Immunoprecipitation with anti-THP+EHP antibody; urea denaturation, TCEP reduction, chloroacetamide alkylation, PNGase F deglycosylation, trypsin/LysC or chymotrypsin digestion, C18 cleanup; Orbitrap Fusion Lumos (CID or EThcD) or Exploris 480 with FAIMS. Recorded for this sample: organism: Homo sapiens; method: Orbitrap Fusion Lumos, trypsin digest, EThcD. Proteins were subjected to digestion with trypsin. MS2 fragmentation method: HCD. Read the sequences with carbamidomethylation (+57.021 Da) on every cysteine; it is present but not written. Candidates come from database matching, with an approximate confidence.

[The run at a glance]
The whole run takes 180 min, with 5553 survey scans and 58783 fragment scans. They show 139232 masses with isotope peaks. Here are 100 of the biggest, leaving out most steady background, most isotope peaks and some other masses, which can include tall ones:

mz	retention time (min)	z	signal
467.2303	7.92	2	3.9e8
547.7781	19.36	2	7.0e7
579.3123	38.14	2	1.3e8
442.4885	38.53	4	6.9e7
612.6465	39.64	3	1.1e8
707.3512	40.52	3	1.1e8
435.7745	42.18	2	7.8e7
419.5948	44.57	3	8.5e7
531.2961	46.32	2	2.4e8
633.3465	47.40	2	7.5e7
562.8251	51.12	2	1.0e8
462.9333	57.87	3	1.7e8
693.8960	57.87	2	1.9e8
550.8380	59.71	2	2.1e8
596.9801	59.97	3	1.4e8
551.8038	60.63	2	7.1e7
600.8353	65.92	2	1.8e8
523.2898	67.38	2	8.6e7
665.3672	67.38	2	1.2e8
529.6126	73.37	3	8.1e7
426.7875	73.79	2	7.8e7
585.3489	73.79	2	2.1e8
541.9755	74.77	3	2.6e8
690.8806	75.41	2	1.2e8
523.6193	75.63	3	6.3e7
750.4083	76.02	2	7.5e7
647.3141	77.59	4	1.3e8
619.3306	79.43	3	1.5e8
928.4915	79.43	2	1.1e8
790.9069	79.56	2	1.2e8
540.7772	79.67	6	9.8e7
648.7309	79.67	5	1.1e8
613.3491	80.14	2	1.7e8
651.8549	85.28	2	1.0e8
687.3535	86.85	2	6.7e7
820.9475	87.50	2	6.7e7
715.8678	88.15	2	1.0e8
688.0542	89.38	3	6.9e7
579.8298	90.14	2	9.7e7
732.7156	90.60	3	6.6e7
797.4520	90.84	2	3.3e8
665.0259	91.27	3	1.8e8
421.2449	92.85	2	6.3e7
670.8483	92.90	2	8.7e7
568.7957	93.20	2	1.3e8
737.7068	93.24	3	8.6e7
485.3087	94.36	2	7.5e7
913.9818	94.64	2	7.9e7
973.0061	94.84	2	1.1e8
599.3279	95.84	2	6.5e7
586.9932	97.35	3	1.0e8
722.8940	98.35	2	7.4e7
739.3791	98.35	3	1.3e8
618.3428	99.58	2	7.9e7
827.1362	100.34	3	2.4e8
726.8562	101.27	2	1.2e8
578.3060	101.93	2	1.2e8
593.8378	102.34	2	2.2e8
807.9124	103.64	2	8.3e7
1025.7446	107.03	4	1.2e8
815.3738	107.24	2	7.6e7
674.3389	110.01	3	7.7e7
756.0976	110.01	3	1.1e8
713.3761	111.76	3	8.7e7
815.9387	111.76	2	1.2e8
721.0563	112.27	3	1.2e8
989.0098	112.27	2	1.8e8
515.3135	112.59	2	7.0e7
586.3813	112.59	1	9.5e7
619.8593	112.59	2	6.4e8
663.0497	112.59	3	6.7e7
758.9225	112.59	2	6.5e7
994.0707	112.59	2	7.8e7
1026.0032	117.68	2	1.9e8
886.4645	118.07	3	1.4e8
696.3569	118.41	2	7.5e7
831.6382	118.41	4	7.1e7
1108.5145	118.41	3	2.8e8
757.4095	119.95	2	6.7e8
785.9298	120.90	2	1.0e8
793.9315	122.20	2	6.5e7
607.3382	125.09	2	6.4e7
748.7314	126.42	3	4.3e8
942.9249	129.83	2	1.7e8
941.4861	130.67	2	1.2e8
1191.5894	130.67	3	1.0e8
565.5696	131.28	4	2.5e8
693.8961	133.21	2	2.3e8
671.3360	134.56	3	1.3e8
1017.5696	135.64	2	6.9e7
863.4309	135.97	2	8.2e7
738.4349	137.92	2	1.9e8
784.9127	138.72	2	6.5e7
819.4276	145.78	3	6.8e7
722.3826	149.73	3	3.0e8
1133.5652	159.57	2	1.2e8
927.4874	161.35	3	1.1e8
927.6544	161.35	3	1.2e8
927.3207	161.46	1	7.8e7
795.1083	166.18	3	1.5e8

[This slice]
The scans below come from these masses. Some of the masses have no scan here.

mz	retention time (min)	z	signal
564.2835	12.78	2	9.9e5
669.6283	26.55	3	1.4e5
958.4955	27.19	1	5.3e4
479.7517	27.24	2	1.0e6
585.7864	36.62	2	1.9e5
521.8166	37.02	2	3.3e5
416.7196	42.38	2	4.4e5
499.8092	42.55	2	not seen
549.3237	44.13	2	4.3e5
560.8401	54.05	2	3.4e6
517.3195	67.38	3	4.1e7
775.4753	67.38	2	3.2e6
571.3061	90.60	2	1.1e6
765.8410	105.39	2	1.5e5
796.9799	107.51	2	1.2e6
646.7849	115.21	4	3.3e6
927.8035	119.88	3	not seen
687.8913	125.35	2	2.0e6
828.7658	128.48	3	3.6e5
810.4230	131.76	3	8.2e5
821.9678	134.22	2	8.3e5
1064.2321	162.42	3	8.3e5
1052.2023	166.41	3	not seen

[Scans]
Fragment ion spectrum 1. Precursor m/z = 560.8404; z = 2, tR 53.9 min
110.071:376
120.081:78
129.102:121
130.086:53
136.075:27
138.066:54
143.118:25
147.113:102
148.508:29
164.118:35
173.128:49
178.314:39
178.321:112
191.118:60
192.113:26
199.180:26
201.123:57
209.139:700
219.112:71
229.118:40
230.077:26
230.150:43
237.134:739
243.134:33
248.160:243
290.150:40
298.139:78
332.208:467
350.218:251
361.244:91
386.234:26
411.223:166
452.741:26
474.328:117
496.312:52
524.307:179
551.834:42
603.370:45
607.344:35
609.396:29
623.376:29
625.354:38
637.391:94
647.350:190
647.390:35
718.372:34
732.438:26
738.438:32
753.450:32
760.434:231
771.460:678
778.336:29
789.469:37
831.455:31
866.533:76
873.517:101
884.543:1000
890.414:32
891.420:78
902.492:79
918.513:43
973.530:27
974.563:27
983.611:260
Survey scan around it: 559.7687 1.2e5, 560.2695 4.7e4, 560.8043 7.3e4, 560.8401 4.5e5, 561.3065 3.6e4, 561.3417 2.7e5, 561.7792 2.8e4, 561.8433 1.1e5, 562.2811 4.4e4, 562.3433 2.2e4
Annotated peaks:
147.113: y1+
248.160: y2+
361.244: y3+
474.328: y4+
603.370: y5+
771.460: y7+
386.234: y7++
884.543: y8+
983.611: y9+
237.134: b2+
350.218: b3+
647.350: b6+
760.434: b7+
873.517: b8+
974.563: b9+
129.102: y1-H2O+
130.086: y1-NH3+
230.150: y2-H2O+
753.450: y7-H2O+
866.533: y8-H2O+
332.208: b3-H2O+
209.139: a2+
732.438: a7+
551.834: prec-H2O++
243.134: int(EL)
298.139: int(PAE)
411.223: int(LPAE)
524.307: int(PAELL)
625.354: int(PAELLT)
110.071: H immonium
Putative peptide: HVLPAELLTK
Chance of being right: 0.99
Competing matches: nothing close

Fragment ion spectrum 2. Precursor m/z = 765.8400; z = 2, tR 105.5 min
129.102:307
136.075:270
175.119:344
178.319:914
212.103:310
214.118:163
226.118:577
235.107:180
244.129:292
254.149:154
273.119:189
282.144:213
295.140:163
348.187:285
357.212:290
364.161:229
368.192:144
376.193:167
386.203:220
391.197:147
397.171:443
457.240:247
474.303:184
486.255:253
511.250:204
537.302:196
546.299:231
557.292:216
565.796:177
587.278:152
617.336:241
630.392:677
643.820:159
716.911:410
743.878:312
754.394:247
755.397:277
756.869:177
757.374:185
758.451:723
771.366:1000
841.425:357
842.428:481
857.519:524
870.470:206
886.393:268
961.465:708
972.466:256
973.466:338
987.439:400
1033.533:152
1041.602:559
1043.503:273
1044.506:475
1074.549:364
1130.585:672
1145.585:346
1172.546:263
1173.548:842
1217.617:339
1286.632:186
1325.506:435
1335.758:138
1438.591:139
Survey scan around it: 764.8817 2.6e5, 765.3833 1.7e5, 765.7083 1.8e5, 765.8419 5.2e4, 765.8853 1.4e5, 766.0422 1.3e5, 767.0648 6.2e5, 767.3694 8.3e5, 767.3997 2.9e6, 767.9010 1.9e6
Annotated peaks:
348.187: y3+
511.250: y4+
771.366: y6+
886.393: y7+
987.439: y8+
282.144: b3+
397.171: b4+
129.102: y1-H2O+
244.129: y2-NH3+
254.149: a3+
136.075: Y immonium
Putative peptide: [-17.0265]-QAVDFTDPYYSNK
Chance of being right: 0.99
Competing matches: nothing close

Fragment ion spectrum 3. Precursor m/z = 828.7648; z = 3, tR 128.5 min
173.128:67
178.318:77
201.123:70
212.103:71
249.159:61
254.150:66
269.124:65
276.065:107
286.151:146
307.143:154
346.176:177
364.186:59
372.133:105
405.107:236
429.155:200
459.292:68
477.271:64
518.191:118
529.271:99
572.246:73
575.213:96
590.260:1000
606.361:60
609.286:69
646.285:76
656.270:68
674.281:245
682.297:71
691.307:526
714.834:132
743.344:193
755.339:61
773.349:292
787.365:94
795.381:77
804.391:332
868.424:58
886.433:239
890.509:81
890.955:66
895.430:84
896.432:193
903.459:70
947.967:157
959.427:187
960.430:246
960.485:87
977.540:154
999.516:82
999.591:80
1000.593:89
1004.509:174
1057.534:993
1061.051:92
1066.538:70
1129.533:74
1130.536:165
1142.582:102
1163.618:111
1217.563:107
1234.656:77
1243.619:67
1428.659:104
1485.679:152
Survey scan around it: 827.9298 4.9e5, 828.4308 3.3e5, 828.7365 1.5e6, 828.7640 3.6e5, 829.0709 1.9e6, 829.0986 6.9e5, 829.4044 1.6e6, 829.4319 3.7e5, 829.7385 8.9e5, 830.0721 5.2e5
Annotated peaks:
459.292: y4+
606.361: y5+
890.509: y8+
977.540: y9+
1163.618: y10+
1234.656: y11+
947.967: y17++
1004.509: y18++
1061.051: y19++
1142.582: y20++
201.123: b2+
364.186: b3+
477.271: b4+
346.176: b3-H2O+
173.128: a2+
Putative peptide: VTYLIDNTSDKAWSGNLFAQLK
Chance of being right: 0.90
Competing matches: nothing close

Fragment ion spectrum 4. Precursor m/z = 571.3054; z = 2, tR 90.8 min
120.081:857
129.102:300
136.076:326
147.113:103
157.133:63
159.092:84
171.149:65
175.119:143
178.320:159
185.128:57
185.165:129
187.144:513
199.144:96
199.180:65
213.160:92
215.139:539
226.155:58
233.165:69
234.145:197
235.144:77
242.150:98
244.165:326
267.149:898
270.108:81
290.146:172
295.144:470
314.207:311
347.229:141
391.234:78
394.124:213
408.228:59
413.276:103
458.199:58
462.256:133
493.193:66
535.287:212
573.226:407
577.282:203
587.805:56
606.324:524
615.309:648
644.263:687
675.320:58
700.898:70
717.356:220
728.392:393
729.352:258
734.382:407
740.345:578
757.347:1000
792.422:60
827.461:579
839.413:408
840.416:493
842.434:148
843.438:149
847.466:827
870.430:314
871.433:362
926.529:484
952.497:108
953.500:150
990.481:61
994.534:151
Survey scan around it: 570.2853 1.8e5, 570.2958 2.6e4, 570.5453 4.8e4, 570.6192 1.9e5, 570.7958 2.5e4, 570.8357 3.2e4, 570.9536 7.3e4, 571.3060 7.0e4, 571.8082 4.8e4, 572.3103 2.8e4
Annotated peaks:
147.113: y1+
244.165: y2+
391.234: y3+
535.287: y5+
606.324: y6+
734.382: y7+
847.466: y8+
994.534: y9+
295.144: b2+
408.228: b3+
129.102: y1-H2O+
226.155: y2-H2O+
717.356: y7-NH3+
267.149: a2+
120.081: F immonium
Putative peptide: FFLQAGSFPK
Chance of being right: 0.99
Competing matches: nothing close

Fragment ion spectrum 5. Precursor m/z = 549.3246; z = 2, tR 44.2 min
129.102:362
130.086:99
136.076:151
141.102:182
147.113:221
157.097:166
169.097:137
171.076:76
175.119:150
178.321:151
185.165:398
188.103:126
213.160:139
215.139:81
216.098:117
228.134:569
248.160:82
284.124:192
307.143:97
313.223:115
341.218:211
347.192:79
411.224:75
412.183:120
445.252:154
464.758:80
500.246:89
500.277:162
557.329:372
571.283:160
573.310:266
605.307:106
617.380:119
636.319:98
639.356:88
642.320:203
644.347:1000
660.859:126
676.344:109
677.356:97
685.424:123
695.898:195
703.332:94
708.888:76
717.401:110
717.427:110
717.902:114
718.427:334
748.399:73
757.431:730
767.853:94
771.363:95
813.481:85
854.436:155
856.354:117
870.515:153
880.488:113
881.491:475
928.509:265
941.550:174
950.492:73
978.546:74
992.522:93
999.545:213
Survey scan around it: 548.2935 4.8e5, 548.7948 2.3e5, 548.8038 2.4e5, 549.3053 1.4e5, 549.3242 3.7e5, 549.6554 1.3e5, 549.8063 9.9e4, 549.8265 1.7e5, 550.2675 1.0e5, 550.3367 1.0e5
Annotated peaks:
175.119: y1+
445.252: y4+
573.310: y5+
644.347: y6+
757.431: y7+
870.515: y8+
941.550: y9+
157.097: b2+
228.134: b3+
341.218: b4+
129.102: a2+
313.223: a4+
Putative peptide: GVALIAQAQAR
Chance of being right: 0.99
Competing matches: nothing close

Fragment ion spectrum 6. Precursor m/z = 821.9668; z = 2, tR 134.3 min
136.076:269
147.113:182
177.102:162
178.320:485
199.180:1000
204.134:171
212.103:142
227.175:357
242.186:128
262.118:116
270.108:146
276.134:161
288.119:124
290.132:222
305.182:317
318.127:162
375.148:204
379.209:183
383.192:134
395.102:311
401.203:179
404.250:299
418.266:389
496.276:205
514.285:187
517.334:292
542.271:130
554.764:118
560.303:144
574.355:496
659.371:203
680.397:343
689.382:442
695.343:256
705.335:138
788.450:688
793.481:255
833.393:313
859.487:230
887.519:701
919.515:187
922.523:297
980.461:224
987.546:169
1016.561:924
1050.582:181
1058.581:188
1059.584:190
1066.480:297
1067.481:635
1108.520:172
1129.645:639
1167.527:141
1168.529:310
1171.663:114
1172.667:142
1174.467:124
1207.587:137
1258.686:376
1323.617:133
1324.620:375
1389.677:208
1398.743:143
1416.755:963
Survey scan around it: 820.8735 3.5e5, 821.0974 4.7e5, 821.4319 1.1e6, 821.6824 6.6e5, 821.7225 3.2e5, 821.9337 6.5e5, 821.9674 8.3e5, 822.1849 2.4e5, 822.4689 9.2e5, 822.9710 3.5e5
Annotated peaks:
147.113: y1+
204.134: y2+
305.182: y3+
418.266: y4+
517.334: y5+
574.355: y6+
689.382: y7+
788.450: y8+
887.519: y9+
1016.561: y10+
1129.645: y11+
1258.686: y12+
1416.755: y14+
227.175: b2+
514.285: b5+
1398.743: y14-H2O+
496.276: b5-H2O+
199.180: a2+
270.108: int(GTE-H2O)
288.119: int(GTE)
401.203: int(IGTE)
Putative peptide: LIGTELEVVDGVLTGK
Chance of being right: 0.99
Competing matches: nothing close
Probably mixed in: LQHYYQFQVVLKPNPDNFQELYLGSLK/4 at m/z 821.18, with b3+ 379.209, y4+ 404.250, b4+ 542.271, y6+ 680.397, b5+ 705.335, y7+ 793.481, b6+ 833.393, y8+ 922.523, b7+ 980.461, y9+ 1050.582, b8+ 1108.520, b9+ 1207.587

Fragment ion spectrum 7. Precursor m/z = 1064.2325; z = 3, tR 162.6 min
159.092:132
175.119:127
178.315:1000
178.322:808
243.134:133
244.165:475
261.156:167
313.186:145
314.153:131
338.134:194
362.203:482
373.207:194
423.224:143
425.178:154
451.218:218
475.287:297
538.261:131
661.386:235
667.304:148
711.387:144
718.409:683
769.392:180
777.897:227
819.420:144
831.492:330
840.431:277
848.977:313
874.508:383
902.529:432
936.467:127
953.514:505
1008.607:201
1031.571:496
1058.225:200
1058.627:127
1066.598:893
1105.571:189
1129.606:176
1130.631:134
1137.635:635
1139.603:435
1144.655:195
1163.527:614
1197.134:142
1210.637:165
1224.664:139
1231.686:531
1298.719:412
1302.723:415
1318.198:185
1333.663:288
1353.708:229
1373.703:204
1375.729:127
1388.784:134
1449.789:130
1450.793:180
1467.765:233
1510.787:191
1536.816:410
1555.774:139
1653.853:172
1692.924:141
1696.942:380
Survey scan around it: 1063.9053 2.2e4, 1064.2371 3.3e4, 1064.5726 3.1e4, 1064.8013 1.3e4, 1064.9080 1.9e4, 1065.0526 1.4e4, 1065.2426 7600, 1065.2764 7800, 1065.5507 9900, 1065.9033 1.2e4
Annotated peaks: no assignments
Putative peptide: none found

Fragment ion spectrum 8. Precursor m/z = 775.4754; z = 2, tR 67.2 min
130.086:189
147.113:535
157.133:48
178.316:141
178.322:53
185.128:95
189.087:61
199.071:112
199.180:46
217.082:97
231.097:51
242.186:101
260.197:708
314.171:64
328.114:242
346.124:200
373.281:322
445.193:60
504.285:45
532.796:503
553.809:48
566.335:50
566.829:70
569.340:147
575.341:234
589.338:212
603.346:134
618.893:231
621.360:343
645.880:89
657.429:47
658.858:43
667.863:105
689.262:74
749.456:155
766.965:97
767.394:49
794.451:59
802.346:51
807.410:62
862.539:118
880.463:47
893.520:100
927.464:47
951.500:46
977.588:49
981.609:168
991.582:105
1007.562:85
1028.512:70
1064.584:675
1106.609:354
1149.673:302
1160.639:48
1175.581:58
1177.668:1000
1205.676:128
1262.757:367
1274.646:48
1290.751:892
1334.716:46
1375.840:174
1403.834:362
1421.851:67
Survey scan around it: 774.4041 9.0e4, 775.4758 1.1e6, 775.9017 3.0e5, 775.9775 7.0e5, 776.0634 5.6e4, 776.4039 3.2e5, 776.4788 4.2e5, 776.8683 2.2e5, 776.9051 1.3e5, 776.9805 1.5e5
Annotated peaks:
147.113: y1+
260.197: y2+
373.281: y3+
657.429: y6+
981.609: y9+
618.893: y11++
185.128: b2+
314.171: b3+
569.340: b5+
794.451: b7+
893.520: b8+
1007.562: b9+
504.285: b9++
1064.584: b10+
532.796: b10++
1177.668: b11+
589.338: b11++
1290.751: b12+
645.880: b12++
1403.834: b13+
130.086: y1-NH3+
242.186: y2-H2O+
1160.639: b11-NH3+
157.133: a2+
1149.673: a11+
1262.757: a12+
1375.840: a13+
766.965: prec-NH3++
Putative peptide: IAEVRPQVNGIILK
Chance of being right: 0.99
Competing matches: nothing close

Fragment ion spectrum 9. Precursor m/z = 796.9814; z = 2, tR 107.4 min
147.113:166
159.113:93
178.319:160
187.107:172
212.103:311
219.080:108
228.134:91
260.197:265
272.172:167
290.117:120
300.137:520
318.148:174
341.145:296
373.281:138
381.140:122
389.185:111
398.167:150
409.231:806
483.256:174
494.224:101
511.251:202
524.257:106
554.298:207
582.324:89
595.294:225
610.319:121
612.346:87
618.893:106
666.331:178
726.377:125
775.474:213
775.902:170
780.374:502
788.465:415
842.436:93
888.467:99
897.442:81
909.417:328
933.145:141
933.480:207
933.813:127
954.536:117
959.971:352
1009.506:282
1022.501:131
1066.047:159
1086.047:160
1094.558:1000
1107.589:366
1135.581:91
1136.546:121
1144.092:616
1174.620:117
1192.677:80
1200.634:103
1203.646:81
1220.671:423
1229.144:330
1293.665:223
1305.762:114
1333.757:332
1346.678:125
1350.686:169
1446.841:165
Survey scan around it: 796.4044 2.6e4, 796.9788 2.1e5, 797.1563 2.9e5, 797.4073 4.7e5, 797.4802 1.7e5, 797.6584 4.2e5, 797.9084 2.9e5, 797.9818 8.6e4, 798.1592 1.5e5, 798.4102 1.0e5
Compared with scan 8, the neutral mass is about 43.01 Da heavier. Shared peaks include scan 8's y1+, y2+, y3+ and y11++. Shifted by that mass, divided by the ion's charge: that scan's b2+ to 228.134, b5+ to 612.346, b10+ to 1107.589, b10++ to 554.298, b11+ to 1220.671.
Annotated peaks:
147.113: y1+
260.197: y2+
373.281: y3+
618.893: y11++
228.134: b2+
612.346: b5+
1107.589: b10+
554.298: b10++
1220.671: b11+
1333.757: b12+
1446.841: b13+
1203.646: b11-NH3+
1192.677: a11+
1305.762: a12+
788.465: prec-NH3++
Putative peptide: [+43.0058]-IAEVRPQVNGIILK
Chance of being right: 0.75
Competing matches: other (prob. 0.25)

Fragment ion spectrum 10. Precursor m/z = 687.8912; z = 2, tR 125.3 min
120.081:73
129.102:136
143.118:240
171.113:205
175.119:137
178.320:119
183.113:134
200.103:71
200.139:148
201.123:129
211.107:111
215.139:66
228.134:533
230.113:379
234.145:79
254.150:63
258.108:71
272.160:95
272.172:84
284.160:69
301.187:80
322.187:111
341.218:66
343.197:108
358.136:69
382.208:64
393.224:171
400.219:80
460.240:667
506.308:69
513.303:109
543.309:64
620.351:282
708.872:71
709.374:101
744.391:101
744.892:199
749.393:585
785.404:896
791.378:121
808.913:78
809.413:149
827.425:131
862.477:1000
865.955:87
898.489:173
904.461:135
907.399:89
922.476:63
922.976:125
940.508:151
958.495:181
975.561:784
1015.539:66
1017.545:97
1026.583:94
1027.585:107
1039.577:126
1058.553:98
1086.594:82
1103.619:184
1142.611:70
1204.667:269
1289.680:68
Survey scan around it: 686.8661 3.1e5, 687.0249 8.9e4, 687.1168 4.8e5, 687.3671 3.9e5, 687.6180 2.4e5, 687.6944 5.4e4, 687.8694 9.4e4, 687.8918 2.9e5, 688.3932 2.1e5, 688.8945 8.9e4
Annotated peaks:
175.119: y1+
322.187: y2+
393.224: y3+
506.308: y4+
620.351: y5+
749.393: y6+
862.477: y7+
975.561: y8+
1103.619: y9+
1204.667: y10+
171.113: b2+
272.160: b3+
400.219: b4+
513.303: b5+
1086.594: y9-NH3+
543.309: y9-H2O++
254.150: b3-H2O+
382.208: b4-H2O+
143.118: a2+
183.113: int(VT-H2O)
201.123: int(VT)
230.113: int(TQ)
343.197: int(TQL)
120.081: F immonium
Putative peptide: AVTQLLENLAFR
Chance of being right: 0.50
Competing matches: AVTQLLENIAFR (prob. 0.50)
These differ only by I and L, which have the same mass.
Probably mixed in: LNLTSTSLANLEAGAFDKLPGHTFAR/4 at m/z 686.87, with b2+ 228.134, b3+ 341.218, y7+ 785.404, y8+ 898.489, b10+ 1015.539, y9+ 1026.583

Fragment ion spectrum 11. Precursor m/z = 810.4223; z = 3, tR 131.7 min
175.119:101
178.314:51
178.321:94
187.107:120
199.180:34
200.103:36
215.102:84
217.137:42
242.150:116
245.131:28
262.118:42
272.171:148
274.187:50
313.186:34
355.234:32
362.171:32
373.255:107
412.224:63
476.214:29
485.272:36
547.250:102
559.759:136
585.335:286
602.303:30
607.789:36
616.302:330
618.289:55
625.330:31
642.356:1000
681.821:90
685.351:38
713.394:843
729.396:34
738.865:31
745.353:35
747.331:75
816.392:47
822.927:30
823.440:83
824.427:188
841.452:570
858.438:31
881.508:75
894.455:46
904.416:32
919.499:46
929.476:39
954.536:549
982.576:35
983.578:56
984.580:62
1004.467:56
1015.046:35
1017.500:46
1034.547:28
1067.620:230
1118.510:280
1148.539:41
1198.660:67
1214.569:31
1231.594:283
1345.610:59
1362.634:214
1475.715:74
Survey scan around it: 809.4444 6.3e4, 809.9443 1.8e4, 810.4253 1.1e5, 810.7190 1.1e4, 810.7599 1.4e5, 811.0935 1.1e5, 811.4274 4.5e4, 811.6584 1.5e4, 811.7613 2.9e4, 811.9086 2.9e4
Annotated peaks:
175.119: y1+
274.187: y2+
373.255: y3+
585.335: y5+
642.356: y6+
713.394: y7+
841.452: y8+
954.536: y9+
1067.620: y10+
1198.660: y11+
1034.547: y19++
215.102: b2+
362.171: b3+
476.214: b4+
547.250: b5+
618.289: b6+
747.331: b7+
1004.467: b9+
1118.510: b10+
559.759: b10++
1231.594: b11+
616.302: b11++
1362.634: b12+
681.821: b12++
1475.715: b13+
894.455: b16++
625.330: y6-NH3+
823.440: y8-H2O+
824.427: y8-NH3+
412.224: y8-H2O++
1214.569: b11-NH3+
607.789: b11-NH3++
1345.610: b12-NH3+
187.107: a2+
200.103: int(QA)
217.137: int(LM-CO)
242.150: int(LQ)
245.131: int(LM)
262.118: int(FN)
313.186: int(LQA)
355.234: int(ILQ)
485.272: int(KENL)
Putative peptide: DVFNAAEKENLMILQAGPDVVR
Chance of being right: 0.99
Competing matches: nothing close

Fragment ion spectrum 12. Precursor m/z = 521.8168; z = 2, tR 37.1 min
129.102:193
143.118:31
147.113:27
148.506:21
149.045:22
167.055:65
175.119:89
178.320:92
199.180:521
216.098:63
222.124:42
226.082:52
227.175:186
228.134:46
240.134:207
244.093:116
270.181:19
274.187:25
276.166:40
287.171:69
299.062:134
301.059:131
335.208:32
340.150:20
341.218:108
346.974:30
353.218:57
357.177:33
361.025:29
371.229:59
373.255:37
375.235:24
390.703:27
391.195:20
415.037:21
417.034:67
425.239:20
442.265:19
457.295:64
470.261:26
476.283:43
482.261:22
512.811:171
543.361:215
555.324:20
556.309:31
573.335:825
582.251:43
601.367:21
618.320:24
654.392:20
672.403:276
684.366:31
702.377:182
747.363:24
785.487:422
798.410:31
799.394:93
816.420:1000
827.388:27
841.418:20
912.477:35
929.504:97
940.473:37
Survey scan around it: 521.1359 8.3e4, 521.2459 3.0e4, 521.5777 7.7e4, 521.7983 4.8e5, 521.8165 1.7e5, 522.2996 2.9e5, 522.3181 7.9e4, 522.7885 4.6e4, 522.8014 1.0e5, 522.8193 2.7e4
Annotated peaks:
175.119: y1+
274.187: y2+
373.255: y3+
543.361: y5+
672.403: y6+
785.487: y7+
457.295: y8++
371.229: b3+
654.392: y6-H2O+
240.134: b2-H2O+
353.218: b3-H2O+
482.261: b4-H2O+
512.811: prec-H2O++
270.181: int(GLV)
Putative peptide: EKLEGLVVR
Chance of being right: 0.99
Competing matches: nothing close

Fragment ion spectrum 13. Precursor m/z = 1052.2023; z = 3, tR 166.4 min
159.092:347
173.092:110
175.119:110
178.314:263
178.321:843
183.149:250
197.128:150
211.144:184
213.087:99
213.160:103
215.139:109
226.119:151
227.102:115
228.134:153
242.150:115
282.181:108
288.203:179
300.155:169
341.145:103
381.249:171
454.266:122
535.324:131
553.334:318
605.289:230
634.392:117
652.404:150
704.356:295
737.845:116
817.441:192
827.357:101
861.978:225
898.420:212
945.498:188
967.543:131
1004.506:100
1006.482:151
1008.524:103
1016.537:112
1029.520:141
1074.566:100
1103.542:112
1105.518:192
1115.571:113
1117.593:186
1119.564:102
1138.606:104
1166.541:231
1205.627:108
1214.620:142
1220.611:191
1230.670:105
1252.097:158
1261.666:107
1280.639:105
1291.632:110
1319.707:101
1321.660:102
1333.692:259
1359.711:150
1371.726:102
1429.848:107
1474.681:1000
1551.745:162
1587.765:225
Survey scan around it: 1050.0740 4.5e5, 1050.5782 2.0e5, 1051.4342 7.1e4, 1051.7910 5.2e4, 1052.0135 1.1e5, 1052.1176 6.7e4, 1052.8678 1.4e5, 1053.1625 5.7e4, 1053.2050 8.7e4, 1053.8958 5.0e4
Annotated peaks:
175.119: y1+
288.203: y2+
605.289: y5+
704.356: y6+
817.441: y7+
945.498: y8+
1016.537: y9+
1474.681: y13+
737.845: y13++
1587.765: y14+
1252.097: y23++
173.092: b2+
454.266: b5+
553.334: b6+
652.404: b7+
535.324: b6-H2O+
634.392: b7-H2O+
242.150: a3+
282.181: int(PIA)
381.249: int(PIAV)
159.092: W immonium
Putative peptide: ATPIAVVPFGWQGGSVLPDDMAQIVSDDLR
Chance of being right: 0.90
Competing matches: nothing close

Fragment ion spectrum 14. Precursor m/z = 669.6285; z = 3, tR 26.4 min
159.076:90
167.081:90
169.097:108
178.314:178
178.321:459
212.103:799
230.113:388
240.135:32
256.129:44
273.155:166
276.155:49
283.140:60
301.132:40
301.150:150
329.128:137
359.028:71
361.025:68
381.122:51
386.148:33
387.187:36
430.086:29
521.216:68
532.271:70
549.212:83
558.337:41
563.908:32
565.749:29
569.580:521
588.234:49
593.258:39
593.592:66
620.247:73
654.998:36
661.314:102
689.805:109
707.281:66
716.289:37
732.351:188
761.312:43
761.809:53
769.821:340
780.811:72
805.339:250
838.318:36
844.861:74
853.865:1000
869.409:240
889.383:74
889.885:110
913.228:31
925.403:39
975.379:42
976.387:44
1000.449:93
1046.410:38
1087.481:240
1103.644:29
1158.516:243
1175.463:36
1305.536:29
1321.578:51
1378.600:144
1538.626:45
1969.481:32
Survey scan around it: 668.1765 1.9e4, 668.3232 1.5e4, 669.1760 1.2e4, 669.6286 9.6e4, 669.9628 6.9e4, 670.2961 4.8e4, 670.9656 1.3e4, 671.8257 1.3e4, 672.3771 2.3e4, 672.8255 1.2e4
Annotated peaks:
276.155: y2+
532.271: y4+
661.314: y5+
732.351: y6+
869.409: y7+
1000.449: y8+
1087.481: y9+
1158.516: y10+
1321.578: y11+
1378.600: y12+
689.805: y12++
1538.626: y13+
769.821: y13++
805.339: y14++
853.865: y15++
889.383: y16++
593.258: y16+++
159.076: b2+
230.113: b3+
301.150: b4+
387.187: y3-NH3+
761.312: y13-NH3++
844.861: y15-H2O++
212.103: b3-H2O+
283.140: b4-H2O+
273.155: a4+
169.097: int(AP)
240.135: int(AAP)
329.128: int(PAC)
381.122: int(CGY)
386.148: int(PACG)
549.212: int(PACGY)
620.247: int(PACGYA)
593.592: y16+++ 13C
761.809: y13-NH3++ 13C
889.885: y16++ 13C
Putative peptide: ASAAPACGYASMHAEQQEK
Chance of being right: 0.99
Competing matches: nothing close

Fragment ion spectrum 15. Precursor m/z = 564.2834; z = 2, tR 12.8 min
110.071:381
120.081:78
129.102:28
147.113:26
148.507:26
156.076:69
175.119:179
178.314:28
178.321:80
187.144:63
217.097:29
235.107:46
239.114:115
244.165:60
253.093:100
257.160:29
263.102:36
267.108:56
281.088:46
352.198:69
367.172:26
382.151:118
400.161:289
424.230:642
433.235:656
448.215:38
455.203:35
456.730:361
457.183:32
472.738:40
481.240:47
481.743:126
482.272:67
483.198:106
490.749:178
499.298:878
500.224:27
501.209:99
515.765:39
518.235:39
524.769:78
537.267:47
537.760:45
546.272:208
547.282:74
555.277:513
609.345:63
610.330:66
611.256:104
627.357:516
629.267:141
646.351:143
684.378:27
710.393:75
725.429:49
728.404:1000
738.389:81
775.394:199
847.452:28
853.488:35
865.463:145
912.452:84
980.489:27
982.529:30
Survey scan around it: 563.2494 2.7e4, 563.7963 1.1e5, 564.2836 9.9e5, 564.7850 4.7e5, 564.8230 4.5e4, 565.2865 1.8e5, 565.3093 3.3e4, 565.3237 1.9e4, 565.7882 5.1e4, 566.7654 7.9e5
Annotated peaks:
175.119: y1+
499.298: y4+
627.357: y5+
728.404: y6+
865.463: y7+
433.235: y7++
980.489: y8+
490.749: y8++
263.102: b2+
400.161: b3+
501.209: b4+
629.267: b5+
257.160: y2-NH3+
482.272: y4-NH3+
610.330: y5-NH3+
710.393: y6-H2O+
847.452: y7-H2O+
424.230: y7-H2O++
481.743: y8-H2O++
382.151: b3-H2O+
483.198: b4-H2O+
611.256: b5-H2O+
235.107: a2+
555.277: prec-H2O++
239.114: int(HT)
253.093: int(DH)
367.172: int(HTQ)
110.071: H immonium
120.081: F immonium
Putative peptide: FDHTQPQVR
Chance of being right: 0.99
Competing matches: nothing close

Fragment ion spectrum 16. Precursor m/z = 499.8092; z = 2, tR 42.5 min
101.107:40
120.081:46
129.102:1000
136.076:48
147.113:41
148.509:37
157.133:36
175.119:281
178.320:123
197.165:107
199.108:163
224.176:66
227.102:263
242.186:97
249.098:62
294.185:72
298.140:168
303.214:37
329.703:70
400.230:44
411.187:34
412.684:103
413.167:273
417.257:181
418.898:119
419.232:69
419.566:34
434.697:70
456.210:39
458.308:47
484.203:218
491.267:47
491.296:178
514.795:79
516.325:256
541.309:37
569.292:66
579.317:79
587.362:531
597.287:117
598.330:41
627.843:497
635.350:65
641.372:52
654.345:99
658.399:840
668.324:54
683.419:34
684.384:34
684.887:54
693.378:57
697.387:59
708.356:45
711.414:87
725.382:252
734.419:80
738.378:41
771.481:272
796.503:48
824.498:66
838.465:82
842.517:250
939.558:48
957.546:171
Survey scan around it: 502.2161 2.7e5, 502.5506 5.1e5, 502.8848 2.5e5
Annotated peaks:
175.119: y1+
458.308: y4+
541.309: b5+
598.330: b6+
711.414: b7+
824.498: b8+
157.133: a2+
683.419: a7+
796.503: a8+
491.296: prec-NH3++
Putative peptide: LAREAGLIR
Chance of being right: 0.55
Competing matches: RAALEGLLR (prob. 0.10); other (prob. 0.35)
Different peptides fit this precursor.

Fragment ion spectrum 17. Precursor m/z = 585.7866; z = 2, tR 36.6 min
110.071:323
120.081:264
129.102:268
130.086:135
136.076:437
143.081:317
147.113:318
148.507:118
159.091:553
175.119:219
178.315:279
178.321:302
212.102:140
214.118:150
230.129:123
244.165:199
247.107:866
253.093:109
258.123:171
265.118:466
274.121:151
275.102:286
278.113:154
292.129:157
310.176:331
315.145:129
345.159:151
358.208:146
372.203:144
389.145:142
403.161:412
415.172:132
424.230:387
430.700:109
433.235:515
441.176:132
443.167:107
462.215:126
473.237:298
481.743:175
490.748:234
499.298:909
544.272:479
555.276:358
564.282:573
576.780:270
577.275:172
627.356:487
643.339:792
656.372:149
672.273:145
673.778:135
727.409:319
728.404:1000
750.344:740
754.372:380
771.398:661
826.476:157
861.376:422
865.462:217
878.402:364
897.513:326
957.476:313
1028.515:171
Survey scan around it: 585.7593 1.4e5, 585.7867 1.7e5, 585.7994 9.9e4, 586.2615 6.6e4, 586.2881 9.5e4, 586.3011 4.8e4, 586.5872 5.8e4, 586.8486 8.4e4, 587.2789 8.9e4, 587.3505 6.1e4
Compared with scan 15, this peptide measures about 43.01 Da heavier. Recurring here: that scan's y1+, y4+, y5+, y6+, y7+, y7++ and y8++. Moved by the same mass: that scan's b3+ to 443.167, b5+ to 672.273.
Annotated peaks:
175.119: y1+
499.298: y4+
627.356: y5+
728.404: y6+
865.462: y7+
433.235: y7++
490.748: y8++
443.167: b3+
672.273: b5+
424.230: y7-H2O++
481.743: y8-H2O++
278.113: a2+
415.172: a3+
576.780: prec-H2O++
577.275: prec-NH3++
110.071: H immonium
120.081: F immonium
Putative peptide: [+43.0058]-FDHTQPQVR
Chance of being right: 0.75
Competing matches: other (prob. 0.25)

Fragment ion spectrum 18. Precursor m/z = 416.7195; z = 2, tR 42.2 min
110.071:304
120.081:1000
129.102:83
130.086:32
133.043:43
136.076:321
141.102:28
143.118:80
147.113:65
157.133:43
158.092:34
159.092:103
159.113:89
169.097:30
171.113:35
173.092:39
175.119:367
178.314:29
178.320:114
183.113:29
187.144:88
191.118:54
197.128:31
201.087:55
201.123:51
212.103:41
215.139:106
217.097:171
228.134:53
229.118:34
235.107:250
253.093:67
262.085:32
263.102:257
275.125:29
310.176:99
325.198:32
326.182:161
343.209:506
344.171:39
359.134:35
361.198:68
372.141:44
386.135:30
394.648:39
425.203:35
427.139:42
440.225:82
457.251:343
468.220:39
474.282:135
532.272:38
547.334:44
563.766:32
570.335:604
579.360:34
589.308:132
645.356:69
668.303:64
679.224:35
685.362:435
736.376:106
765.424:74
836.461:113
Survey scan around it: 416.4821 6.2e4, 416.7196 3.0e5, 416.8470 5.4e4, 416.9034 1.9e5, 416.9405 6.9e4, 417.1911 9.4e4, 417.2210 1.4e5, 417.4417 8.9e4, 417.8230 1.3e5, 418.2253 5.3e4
Annotated peaks:
175.119: y1+
343.209: y3+
457.251: y4+
570.335: y5+
685.362: y6+
263.102: b2+
158.092: y1-NH3+
325.198: y3-H2O+
326.182: y3-NH3+
440.225: y4-NH3+
235.107: a2+
141.102: int(PA-CO)
169.097: int(PA)
201.123: int(DL-CO)
212.103: int(NP)
228.134: int(LN)
229.118: int(DL)
120.081: F immonium
Putative peptide: FDLNPAR
Chance of being right: 0.99
Competing matches: nothing close

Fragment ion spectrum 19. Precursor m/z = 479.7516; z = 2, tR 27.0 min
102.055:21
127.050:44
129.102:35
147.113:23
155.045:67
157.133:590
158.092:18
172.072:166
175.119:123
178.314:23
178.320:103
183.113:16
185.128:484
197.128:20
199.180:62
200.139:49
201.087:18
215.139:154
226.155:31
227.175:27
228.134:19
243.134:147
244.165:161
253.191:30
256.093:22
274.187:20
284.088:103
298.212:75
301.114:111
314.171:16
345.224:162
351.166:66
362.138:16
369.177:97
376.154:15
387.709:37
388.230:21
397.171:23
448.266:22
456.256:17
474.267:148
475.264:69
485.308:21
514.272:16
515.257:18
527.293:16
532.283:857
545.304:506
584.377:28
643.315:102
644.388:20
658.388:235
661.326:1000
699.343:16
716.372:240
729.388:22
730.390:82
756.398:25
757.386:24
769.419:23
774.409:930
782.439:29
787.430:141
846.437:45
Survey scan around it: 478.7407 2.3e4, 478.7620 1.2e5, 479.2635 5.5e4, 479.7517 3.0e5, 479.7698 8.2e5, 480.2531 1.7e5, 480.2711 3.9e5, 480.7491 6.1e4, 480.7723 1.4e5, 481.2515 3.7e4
Annotated peaks:
175.119: y1+
345.224: y3+
474.267: y4+
545.304: y5+
658.388: y6+
787.430: y7+
172.072: b2+
301.114: b3+
158.092: y1-NH3+
456.256: y4-H2O+
527.293: y5-H2O+
769.419: y7-H2O+
155.045: b2-NH3+
284.088: b3-NH3+
397.171: b4-NH3+
314.171: int(ELA)
102.055: E immonium
Putative peptide: GNELAEGIR
Chance of being right: 0.99
Competing matches: nothing close
Probably mixed in: ALLEGSNVR/2 at m/z 479.77, with b2+ 185.128, y2+ 274.187, b3+ 298.212, y3+ 388.230, y4+ 475.264, y5+ 532.283, y6+ 661.326, y7+ 774.409

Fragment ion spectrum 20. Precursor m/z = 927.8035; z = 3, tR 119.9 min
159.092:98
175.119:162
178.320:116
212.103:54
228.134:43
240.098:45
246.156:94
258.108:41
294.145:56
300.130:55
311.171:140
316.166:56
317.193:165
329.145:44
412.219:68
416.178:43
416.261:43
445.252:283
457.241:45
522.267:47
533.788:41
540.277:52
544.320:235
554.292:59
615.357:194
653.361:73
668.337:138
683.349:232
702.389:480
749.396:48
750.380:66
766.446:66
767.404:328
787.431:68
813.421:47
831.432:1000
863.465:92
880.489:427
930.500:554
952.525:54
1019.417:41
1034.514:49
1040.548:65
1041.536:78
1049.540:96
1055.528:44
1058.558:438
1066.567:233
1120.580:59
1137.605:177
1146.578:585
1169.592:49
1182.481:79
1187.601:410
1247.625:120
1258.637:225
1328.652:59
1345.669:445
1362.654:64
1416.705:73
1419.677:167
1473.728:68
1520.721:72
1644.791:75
Annotated peaks:
175.119: y1+
246.156: y2+
317.193: y3+
445.252: y4+
544.320: y5+
615.357: y6+
702.389: y7+
831.432: y8+
930.500: y9+
1058.558: y10+
1187.601: y11+
1258.637: y12+
1345.669: y13+
1416.705: y14+
1473.728: y15+
1644.791: y17+
212.103: b2+
311.171: b3+
412.219: b4+
540.277: b5+
668.337: b6+
767.404: b7+
880.489: b8+
1066.567: b9+
1137.605: b10+
813.421: y8-H2O+
457.241: y9-NH3++
1040.548: y10-H2O+
1041.536: y10-NH3+
1169.592: y11-H2O+
1328.652: y13-NH3+
294.145: b3-NH3+
522.267: b5-H2O+
749.396: b7-H2O+
750.380: b7-NH3+
863.465: b8-NH3+
1049.540: b9-NH3+
1120.580: b10-NH3+
228.134: int(QV)
240.098: int(EQ-H2O)
258.108: int(EQ)
300.130: int(AGNG)
329.145: int(AEQ)
416.178: int(SAEQ)
554.292: int(PVTQQ)
653.361: int(PVTQQV)
159.092: W immonium
Putative peptide: NPVTQQVLWAGNGASAEQVESAVQAAR
Chance of being right: 0.99
Competing matches: nothing close

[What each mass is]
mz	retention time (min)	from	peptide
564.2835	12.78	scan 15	FDHTQPQVR
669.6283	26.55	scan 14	ASAAPACGYASMHAEQQEK
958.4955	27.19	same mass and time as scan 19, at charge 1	GNELAEGIR
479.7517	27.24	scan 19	GNELAEGIR
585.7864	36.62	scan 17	[+43.0058]-FDHTQPQVR (uncertain)
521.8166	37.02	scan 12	EKLEGLVVR
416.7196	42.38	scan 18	FDLNPAR
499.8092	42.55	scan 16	LAREAGLIR (uncertain)
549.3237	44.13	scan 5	GVALIAQAQAR
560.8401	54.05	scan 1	HVLPAELLTK
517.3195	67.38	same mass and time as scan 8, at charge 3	IAEVRPQVNGIILK
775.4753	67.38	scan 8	IAEVRPQVNGIILK
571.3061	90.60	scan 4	FFLQAGSFPK
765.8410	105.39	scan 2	[-17.0265]-QAVDFTDPYYSNK
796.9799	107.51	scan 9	[+43.0058]-IAEVRPQVNGIILK (uncertain)
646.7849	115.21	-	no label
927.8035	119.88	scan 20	NPVTQQVLWAGNGASAEQVESAVQAAR
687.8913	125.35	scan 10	AVTQLLENLAFR (I or L uncertain)
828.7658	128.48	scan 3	VTYLIDNTSDKAWSGNLFAQLK
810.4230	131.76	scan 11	DVFNAAEKENLMILQAGPDVVR
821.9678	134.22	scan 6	LIGTELEVVDGVLTGK
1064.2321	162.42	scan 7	no label
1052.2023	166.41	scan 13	ATPIAVVPFGWQGGSVLPDDMAQIVSDDLR